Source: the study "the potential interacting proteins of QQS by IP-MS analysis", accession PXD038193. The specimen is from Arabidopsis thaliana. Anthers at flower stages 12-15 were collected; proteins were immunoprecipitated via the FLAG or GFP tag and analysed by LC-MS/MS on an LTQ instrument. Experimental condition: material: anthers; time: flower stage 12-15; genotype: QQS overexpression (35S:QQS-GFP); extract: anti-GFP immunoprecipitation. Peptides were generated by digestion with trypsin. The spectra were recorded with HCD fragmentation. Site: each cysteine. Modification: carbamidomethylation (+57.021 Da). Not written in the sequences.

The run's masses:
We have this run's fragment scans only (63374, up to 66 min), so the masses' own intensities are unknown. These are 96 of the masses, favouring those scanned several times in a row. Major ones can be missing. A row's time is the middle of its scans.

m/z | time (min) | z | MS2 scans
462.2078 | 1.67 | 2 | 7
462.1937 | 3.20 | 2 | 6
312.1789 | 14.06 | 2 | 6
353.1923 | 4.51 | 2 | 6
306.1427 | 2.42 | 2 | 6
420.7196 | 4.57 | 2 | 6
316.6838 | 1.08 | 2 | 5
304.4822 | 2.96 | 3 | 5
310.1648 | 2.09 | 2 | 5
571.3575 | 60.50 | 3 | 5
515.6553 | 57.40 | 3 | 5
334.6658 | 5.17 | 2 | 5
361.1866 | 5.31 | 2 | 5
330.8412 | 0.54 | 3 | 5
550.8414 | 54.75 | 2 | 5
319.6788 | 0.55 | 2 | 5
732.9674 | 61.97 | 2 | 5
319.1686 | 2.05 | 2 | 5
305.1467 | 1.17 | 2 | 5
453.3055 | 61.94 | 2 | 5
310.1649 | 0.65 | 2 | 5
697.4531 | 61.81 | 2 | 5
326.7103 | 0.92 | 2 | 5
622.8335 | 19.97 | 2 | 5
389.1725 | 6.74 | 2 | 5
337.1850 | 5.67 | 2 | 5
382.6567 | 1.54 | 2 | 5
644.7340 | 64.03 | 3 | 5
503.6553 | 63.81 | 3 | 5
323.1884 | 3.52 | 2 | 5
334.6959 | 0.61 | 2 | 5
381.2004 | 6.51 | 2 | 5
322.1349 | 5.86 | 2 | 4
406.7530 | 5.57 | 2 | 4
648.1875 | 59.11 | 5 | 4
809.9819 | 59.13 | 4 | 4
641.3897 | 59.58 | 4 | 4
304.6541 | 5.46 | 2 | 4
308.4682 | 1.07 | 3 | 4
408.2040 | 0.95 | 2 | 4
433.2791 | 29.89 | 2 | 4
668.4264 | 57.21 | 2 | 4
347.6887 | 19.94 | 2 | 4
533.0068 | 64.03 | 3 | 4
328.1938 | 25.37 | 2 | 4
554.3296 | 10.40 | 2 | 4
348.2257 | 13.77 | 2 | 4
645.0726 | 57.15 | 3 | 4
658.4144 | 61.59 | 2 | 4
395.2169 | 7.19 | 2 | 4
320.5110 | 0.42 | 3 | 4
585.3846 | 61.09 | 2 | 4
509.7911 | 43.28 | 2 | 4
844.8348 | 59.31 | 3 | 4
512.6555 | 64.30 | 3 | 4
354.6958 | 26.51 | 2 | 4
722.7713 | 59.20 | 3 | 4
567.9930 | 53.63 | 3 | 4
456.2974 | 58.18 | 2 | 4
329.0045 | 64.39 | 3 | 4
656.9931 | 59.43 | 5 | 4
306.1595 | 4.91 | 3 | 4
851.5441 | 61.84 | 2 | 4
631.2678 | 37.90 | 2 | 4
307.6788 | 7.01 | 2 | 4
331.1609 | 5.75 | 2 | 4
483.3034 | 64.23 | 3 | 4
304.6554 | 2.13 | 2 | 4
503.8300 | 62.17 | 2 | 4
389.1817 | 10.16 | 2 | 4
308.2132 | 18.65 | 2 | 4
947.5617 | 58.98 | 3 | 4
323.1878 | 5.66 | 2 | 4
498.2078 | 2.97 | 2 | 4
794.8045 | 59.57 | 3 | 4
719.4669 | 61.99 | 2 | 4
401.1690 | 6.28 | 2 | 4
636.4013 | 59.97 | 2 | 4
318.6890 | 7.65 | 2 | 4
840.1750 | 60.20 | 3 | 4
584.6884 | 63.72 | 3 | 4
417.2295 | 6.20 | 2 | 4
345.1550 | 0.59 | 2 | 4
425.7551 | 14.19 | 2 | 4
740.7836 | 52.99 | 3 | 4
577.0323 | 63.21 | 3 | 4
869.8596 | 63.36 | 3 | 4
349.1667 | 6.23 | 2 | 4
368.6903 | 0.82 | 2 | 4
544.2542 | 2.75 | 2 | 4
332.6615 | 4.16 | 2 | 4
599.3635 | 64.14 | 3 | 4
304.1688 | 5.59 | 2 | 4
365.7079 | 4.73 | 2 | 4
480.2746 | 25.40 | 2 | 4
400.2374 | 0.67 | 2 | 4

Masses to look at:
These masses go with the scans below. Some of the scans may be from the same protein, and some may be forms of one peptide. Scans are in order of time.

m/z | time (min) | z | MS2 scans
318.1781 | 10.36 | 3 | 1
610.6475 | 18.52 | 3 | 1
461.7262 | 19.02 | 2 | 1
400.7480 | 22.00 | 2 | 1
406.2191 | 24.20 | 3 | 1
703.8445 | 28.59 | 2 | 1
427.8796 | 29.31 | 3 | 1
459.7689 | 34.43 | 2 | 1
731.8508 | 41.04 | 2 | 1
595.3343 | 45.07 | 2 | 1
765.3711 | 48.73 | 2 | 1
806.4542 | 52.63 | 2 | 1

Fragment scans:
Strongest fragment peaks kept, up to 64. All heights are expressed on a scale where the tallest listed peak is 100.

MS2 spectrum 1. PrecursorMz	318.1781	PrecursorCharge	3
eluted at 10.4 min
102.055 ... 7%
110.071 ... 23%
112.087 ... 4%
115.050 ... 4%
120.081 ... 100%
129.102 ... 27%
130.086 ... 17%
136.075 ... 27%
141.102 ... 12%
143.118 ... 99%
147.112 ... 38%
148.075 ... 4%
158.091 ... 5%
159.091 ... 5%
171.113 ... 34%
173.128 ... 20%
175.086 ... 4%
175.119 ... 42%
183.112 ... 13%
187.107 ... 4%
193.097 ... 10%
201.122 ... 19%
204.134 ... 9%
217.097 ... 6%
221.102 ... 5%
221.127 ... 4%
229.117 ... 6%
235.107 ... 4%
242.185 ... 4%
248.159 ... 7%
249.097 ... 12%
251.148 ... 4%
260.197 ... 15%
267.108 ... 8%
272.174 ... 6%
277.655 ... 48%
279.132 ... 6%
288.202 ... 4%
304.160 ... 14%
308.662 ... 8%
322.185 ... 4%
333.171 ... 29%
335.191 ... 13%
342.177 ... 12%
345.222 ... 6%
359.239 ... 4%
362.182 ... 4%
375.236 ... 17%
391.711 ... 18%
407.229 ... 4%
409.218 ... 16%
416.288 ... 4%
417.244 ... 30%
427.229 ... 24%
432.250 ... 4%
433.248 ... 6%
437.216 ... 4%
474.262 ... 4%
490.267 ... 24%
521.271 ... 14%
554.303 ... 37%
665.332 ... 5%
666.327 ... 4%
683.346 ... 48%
Interpretation: VAVEHLER (highly likely)
Annotation: y1 +R = 175.119, y2 +E = 304.160, y3 +L = 417.244, y4 +H = 554.303, y4++ = 277.655, y5 +E = 683.346, y5++ = 342.177, y6++ +V = 391.711, y7++ +A = 427.229, b2 +VA = 171.113, y1-NH3 = 158.091, y5-H2O = 665.332, y5-H2O++ = 333.171, a2 = 143.118, a3 = 242.185, internal VE-CO = 201.122, internal VE = 229.117, internal EH-H2O = 249.097, internal HL = 251.148, internal EH = 267.108, internal AVEH = 437.216, imm(E) = 102.055, imm(H) = 110.071, imm(R-NH3) = 112.087

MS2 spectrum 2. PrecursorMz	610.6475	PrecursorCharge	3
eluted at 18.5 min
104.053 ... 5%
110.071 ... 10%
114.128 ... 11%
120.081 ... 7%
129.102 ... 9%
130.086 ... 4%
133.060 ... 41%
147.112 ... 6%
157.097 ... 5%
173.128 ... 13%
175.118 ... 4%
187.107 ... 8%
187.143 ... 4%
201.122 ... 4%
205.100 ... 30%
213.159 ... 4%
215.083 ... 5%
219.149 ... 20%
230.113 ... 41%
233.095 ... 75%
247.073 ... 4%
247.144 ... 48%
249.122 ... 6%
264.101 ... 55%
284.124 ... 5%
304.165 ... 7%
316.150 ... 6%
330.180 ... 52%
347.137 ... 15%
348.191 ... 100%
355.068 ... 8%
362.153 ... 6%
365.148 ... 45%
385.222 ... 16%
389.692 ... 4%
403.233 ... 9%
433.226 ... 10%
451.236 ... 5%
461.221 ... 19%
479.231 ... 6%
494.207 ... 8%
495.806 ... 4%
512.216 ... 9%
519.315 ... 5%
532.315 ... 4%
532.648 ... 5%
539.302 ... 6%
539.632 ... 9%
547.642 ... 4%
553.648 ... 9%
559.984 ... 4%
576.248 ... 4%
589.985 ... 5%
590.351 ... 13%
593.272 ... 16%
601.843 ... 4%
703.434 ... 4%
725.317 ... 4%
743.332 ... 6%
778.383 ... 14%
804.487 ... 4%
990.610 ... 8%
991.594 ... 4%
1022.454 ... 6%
Interpretation: SASAHSTTPGETIAVSSVK (highly likely)
Annotation: y1 +K = 147.112, y5 = 519.315, y6 +A = 590.351, y7 +I = 703.434, y8 +T = 804.487, b8 = 743.332, y1-H2O = 129.102, y1-NH3 = 130.086, b8-H2O = 725.317, imm(H) = 110.071

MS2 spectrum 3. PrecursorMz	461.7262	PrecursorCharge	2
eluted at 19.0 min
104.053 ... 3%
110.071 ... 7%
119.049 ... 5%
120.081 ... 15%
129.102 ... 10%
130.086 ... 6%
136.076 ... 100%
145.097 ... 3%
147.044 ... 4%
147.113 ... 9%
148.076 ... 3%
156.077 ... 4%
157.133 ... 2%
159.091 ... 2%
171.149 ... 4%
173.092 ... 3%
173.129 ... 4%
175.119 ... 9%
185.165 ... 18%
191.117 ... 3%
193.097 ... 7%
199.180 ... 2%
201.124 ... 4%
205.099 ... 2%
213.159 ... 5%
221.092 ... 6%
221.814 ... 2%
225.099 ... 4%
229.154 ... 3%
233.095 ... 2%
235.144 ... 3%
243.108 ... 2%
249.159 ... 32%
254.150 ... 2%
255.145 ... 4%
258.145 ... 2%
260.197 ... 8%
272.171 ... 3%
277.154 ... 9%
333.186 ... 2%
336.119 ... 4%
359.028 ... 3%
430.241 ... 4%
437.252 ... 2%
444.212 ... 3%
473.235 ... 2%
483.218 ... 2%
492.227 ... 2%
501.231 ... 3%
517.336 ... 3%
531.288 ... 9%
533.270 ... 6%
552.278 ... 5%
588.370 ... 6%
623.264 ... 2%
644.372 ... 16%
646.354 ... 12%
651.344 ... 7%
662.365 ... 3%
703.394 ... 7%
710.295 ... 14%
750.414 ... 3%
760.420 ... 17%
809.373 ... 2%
Interpretation: LVSMAMDR (highly likely)
Annotation: y1 +R = 175.119, y4 +AMD = 492.227, y5 +M = 623.264, y6 +S = 710.295, y7 +V = 809.373, b2 +LV = 213.159, a2 = 185.165, imm(M) = 104.053
Probable second peptide in the scan: YGDASGILK (2+), giving y1 = 147.113, b2 = 221.092, y2 = 260.197, b3 = 336.119, y5 = 517.336, y6 = 588.370, y7 = 703.394, y8 = 760.420

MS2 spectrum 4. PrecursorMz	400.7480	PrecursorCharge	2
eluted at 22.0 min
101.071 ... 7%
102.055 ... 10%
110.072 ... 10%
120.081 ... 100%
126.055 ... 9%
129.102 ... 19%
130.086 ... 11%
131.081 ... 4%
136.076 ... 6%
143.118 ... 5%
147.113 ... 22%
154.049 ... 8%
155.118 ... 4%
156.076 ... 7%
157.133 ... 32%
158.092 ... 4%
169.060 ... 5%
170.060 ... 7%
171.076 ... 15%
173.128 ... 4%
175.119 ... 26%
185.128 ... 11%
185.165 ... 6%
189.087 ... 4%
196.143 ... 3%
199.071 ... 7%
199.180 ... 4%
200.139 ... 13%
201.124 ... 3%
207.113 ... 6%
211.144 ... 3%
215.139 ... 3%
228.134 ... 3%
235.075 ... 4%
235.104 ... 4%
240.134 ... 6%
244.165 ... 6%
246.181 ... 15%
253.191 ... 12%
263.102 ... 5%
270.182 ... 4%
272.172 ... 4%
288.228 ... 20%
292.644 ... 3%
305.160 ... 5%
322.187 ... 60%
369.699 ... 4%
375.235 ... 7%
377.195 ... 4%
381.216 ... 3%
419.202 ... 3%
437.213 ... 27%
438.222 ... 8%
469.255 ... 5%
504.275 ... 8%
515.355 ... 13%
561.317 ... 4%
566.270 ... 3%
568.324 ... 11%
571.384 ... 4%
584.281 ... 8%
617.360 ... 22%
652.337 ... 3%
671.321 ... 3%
Interpretation: EGVLGVVK (highly likely)
Annotation: y1 +K = 147.113, y2 +V = 246.181, y5 +LGV = 515.355, y1-H2O = 129.102, y1-NH3 = 130.086, b2-H2O = 169.060, b4-H2O = 381.216, a1 = 102.055

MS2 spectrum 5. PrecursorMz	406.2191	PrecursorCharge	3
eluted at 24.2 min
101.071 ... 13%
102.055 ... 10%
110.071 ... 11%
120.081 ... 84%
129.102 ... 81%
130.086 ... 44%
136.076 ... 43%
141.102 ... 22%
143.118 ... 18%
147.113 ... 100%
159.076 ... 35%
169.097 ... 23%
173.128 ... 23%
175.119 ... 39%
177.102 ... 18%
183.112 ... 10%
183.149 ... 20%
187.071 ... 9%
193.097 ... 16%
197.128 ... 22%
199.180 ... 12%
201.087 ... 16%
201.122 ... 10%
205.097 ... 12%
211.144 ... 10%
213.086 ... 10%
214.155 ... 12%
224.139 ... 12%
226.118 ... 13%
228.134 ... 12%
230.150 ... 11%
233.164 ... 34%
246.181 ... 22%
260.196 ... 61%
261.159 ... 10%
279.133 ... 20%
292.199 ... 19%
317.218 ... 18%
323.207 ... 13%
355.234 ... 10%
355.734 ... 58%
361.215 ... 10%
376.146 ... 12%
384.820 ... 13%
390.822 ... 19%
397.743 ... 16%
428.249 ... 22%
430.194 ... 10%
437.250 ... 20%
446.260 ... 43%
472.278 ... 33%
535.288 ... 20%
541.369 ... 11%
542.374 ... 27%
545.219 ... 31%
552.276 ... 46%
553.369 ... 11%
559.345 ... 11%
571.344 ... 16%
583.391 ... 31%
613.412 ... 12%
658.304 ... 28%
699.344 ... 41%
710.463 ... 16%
Interpretation: DADKDIIEAVK (almost certain)
Annotation: y1 +K = 147.113, y2 +V = 246.181, y3 +A = 317.218, y4 +E = 446.260, y5 +I = 559.345, b2 +DA = 187.071, b4 +DK = 430.194, b5 +D = 545.219, b6 +I = 658.304, y1-H2O = 129.102, y1-NH3 = 130.086, y4-H2O = 428.249, a2 = 159.076, imm(E) = 102.055

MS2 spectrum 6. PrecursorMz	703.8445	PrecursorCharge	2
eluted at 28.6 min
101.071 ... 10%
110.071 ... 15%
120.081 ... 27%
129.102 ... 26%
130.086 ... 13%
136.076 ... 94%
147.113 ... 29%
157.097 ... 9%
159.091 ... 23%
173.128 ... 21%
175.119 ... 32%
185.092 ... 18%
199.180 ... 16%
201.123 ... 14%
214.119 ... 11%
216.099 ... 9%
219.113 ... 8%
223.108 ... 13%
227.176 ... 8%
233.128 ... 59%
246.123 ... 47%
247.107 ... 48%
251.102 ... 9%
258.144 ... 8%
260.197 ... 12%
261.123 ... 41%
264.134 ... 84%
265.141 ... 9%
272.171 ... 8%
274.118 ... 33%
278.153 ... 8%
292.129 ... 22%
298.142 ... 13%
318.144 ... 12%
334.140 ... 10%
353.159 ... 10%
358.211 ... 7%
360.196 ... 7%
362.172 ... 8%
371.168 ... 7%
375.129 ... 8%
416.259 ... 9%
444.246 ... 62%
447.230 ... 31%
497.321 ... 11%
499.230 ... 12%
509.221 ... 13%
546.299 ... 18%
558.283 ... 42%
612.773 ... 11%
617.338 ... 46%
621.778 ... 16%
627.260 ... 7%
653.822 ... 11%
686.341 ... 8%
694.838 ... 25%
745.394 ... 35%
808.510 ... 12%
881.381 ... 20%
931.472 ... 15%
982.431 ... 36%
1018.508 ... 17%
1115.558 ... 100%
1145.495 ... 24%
Interpretation: QYPSWQAVSANR (almost certain)
Annotation: y1 +R = 175.119, y3 +AN = 360.196, y4 +S = 447.230, y5 +V = 546.299, y6 +A = 617.338, y7 +Q = 745.394, y8 +W = 931.472, y9 +S = 1018.508, y10 +P = 1115.558, y10++ = 558.283, b2 +QY = 292.129, b2-H2O = 274.118, b3-H2O = 371.168, a1 = 101.071, a2 = 264.134, p-H2O++ = 694.838, internal PS-CO = 157.097, internal PS = 185.092, internal AVS = 258.144, internal PSWQ = 499.230, imm(Y) = 136.076, imm(W) = 159.091
Probable second peptide in the scan: YPYTGSLDCAMK (2+), giving y1 = 147.113, b2 = 261.123, y2 = 278.153, y4 = 509.221, y8 = 881.381, y9 = 982.431, y10 = 1145.495

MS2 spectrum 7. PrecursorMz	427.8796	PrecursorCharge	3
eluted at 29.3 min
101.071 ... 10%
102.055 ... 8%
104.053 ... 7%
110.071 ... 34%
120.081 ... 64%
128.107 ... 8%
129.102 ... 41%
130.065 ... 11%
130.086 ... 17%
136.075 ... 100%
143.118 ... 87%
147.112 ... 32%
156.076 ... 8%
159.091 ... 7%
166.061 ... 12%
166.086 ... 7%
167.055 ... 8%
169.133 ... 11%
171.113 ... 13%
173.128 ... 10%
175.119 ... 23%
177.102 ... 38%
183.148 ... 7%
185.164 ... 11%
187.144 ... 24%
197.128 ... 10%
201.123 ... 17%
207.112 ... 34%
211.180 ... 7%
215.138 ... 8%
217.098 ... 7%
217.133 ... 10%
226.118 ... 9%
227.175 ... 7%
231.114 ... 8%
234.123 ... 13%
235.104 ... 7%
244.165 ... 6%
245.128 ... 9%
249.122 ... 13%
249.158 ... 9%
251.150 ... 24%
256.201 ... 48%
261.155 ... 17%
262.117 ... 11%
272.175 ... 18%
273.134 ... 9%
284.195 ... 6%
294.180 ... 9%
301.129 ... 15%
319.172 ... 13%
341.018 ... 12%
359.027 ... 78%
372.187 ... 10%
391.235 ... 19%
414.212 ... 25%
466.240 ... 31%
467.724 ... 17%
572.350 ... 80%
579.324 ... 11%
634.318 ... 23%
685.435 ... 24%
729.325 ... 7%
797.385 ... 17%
Interpretation: AYIHYPFENK (almost certain)
Annotation: y1 +K = 147.112, y2 +N = 261.155, y5 +PFE = 634.318, y6 +Y = 797.385, y7++ +H = 467.724, b2 +AY = 235.104, y1-H2O = 129.102, y1-NH3 = 130.086, y3-H2O = 372.187, b2-H2O = 217.098, b4-H2O++ = 234.123, a2 = 207.112, internal YIH = 414.212, imm(E) = 102.055, imm(H) = 110.071, imm(F) = 120.081, imm(Y) = 136.075

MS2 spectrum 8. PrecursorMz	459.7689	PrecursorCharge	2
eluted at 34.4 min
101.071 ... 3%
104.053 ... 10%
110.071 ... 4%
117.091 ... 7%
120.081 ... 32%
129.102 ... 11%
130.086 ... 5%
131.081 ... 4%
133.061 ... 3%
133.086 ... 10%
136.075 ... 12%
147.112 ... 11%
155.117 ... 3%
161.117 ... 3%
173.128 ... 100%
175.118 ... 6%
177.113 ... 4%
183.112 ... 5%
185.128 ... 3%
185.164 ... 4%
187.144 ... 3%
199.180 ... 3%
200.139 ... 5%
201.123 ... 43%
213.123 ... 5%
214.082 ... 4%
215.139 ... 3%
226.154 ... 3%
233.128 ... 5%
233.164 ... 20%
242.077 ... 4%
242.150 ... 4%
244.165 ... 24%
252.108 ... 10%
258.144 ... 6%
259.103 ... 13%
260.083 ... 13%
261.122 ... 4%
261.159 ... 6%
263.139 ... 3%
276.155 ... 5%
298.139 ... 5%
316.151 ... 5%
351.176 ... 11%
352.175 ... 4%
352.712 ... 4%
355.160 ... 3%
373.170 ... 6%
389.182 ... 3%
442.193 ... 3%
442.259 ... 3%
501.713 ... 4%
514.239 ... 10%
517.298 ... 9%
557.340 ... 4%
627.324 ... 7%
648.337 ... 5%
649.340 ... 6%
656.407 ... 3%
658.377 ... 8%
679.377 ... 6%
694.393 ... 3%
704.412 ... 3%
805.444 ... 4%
Interpretation: LFDSIVPK (highly likely)
Annotation: y1 +K = 147.112, y2 +P = 244.165, y6 = 658.377, y7 +F = 805.444, b2 +LF = 261.159, y1-H2O = 129.102, y1-NH3 = 130.086, y2-H2O = 226.154, a2 = 233.164, internal DSI-H2O = 298.139, internal DSI = 316.151, imm(F) = 120.081
Probable second peptide in the scan: NHVYLVMGAIEK (3+), giving b2 = 252.108, y2 = 276.155, b3 = 351.176, b4 = 514.239, y5 = 517.298, b5 = 627.324, y6 = 648.337

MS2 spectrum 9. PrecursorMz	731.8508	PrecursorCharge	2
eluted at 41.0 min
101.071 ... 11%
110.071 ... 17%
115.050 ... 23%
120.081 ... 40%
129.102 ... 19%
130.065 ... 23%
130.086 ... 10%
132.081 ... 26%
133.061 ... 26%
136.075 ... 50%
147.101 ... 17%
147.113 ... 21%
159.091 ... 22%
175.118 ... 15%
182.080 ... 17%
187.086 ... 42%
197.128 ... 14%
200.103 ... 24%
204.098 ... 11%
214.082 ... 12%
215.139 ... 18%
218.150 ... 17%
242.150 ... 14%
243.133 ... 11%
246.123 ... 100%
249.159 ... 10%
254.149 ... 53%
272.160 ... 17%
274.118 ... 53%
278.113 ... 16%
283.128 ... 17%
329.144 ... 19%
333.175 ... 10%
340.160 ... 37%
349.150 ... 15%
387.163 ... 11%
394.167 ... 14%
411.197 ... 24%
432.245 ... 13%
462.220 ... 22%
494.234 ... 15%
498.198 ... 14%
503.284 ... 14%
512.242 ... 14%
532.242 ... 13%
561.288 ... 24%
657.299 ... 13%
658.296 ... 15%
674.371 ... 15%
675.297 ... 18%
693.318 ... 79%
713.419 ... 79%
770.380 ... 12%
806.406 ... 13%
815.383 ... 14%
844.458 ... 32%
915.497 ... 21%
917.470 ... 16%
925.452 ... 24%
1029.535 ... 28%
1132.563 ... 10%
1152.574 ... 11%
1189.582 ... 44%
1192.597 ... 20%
Interpretation: SWGGGTGWIVEDAK (almost certain)
Annotation: y1 +K = 147.113, y2 +A = 218.150, y3 +D = 333.175, y4 +E = 462.220, y5 +V = 561.288, y6 +I = 674.371, y8 +GW = 917.470, y11 +GGT = 1132.563, y12 +G = 1189.582, b2 +SW = 274.118, y1-H2O = 129.102, y1-NH3 = 130.086, a2 = 246.123, imm(W) = 159.091

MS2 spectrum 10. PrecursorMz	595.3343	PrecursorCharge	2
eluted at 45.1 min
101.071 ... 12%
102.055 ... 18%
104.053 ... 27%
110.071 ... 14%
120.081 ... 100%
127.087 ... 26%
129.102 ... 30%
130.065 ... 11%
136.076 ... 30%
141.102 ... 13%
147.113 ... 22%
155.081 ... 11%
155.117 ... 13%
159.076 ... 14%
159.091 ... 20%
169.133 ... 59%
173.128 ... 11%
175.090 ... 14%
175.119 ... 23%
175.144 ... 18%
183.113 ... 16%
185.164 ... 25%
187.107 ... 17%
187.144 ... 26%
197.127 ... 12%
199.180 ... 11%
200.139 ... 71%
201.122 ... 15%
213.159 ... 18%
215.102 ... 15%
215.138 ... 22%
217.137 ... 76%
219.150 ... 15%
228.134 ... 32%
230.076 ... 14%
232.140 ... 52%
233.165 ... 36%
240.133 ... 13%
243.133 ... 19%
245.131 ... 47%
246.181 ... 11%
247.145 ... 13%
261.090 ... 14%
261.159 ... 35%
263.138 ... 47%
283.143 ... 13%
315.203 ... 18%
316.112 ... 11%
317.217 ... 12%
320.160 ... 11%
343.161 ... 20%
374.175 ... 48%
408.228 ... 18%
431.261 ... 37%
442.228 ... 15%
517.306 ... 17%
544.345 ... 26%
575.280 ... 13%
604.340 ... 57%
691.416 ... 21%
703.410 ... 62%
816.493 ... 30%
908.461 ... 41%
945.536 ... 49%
Interpretation: LMEIVSAIASR (almost certain)
Annotation: y1 +R = 175.119, y5 = 517.306, y6 +S = 604.340, y7 +V = 703.410, y8 +I = 816.493, y9 +E = 945.536, b2 +LM = 245.131, b3 +E = 374.175, a2 = 217.137, imm(E) = 102.055, imm(M) = 104.053

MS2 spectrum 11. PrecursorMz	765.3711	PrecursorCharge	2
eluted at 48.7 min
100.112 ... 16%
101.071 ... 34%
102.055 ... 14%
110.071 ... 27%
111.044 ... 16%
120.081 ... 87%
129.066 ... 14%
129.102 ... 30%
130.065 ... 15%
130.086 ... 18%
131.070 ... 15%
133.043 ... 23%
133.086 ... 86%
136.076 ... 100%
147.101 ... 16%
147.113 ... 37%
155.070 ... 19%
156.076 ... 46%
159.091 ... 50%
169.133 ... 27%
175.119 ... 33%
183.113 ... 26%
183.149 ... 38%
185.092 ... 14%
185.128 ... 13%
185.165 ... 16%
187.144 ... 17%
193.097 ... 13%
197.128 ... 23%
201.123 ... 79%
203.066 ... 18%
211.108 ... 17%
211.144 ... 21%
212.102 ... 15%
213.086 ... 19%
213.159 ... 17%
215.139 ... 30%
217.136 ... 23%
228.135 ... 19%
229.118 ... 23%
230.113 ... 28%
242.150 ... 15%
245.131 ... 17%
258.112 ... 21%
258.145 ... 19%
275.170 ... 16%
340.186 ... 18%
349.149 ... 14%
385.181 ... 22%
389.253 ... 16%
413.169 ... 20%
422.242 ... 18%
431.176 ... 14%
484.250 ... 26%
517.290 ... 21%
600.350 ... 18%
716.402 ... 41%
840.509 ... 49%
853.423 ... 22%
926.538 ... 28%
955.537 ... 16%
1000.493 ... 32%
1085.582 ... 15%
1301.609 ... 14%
Interpretation: EVSDVFCSALFQK (almost certain)
Annotation: y1 +K = 147.113, y2 +Q = 275.170, y3 +F = 422.242, y7 = 853.423, y8 +F = 1000.493, y11 +SDV = 1301.609, b2 +EV = 229.118, b4 +SD = 431.176, y1-H2O = 129.102, y1-NH3 = 130.086, y2-NH3 = 258.145, b2-H2O = 211.108, b4-H2O = 413.169, a1 = 102.055, a2 = 201.123, imm(Q) = 101.071, imm(F) = 120.081, imm(C(cam)) = 133.043

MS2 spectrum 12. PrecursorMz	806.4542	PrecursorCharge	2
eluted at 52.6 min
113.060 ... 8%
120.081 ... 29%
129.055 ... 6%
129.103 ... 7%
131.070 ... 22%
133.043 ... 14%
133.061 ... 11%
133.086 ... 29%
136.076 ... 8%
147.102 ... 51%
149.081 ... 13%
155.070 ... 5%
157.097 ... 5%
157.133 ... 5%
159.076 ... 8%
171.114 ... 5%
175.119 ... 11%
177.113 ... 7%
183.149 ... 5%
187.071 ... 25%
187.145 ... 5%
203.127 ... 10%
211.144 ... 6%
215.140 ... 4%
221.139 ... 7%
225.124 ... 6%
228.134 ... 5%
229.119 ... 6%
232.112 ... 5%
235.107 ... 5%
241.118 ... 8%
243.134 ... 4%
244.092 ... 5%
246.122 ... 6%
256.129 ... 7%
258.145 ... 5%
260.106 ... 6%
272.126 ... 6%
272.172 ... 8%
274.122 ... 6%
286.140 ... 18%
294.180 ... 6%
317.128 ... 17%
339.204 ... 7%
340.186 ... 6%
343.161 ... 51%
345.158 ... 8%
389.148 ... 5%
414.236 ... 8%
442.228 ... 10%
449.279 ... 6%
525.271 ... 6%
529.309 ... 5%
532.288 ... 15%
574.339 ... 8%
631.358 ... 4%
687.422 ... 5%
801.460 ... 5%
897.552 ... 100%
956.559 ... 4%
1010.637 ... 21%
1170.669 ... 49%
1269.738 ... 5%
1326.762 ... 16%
Interpretation: DAVGVCLPLINATIR (highly likely)
Annotation: y1 +R = 175.119, y6 = 687.422, y8 +PL = 897.552, y8++ = 449.279, y9 +L = 1010.637, y10 +C = 1170.669, y11 +V = 1269.738, y12 +G = 1326.762, b2 +DA = 187.071, b3 +V = 286.140, b4 +G = 343.161, b5 +V = 442.228, a2 = 159.076, a3 = 258.145, a5 = 414.236, internal VG-CO = 129.103, internal VG = 157.097, internal AV = 171.114, internal LP-CO = 183.149, internal TI-CO = 187.145, internal LP = 211.144, internal TI = 215.140, internal IN = 228.134, internal VC-CO = 232.112, internal VC = 260.106, internal CL = 274.122, internal GVC = 317.128, imm(C(cam)) = 133.043

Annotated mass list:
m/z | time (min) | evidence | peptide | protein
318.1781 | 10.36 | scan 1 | VAVEHLER | -
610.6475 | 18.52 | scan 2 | SASAHSTTPGETIAVSSVK | Survival protein SurE-like phosphatase/nucleotidase domain-containing protein (A0A178WAH4)
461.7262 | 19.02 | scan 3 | LVSMAMDR | MRF1 (or a close relative)
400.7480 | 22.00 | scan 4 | EGVLGVVK | At4g10320
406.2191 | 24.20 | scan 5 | DADKDIIEAVK | At4g10320
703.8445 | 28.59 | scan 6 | QYPSWQAVSANR | Survival protein SurE-like phosphatase/nucleotidase domain-containing protein (A0A178WAH4)
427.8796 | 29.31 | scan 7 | AYIHYPFENK | At4g10320
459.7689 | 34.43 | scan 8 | LFDSIVPK | MRF1
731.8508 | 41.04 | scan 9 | SWGGGTGWIVEDAK | MRF1
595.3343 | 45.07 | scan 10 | LMEIVSAIASR | O-fucosyltransferase family protein (A0A654ERU4)
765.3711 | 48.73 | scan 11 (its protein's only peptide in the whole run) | EVSDVFCSALFQK | hypothetical protein (A0A7G2E8A5) (rests on one peptide)
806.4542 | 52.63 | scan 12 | DAVGVCLPLINATIR | Survival protein SurE-like phosphatase/nucleotidase domain-containing protein (A0A178WAH4)

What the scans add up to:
- Scans 2, 6 and 12: 3 peptides of Survival protein SurE-like phosphatase/nucleotidase domain-containing protein (At1g72880, A0A178WAH4). These scans cover residues 101-119, 205-219 and 256-267 of its 385 residues.
- Scans 3, 8 and 9: 3 peptides of MA3 DOMAIN-CONTAINING TRANSLATION REGULATORY FACTOR 1 (MRF1, Q94BR1). These scans cover residues 163-170, 383-390 and 572-585 of its 702 residues. 1 of the peptides could also come from a close relative.
- Scans 4, 5 and 7: 3 peptides of Isoleucine--tRNA ligase, cytoplasmic (At4g10320, F4JLM5). These scans cover residues 402-412, 568-577 and 675-682 of its 1190 residues.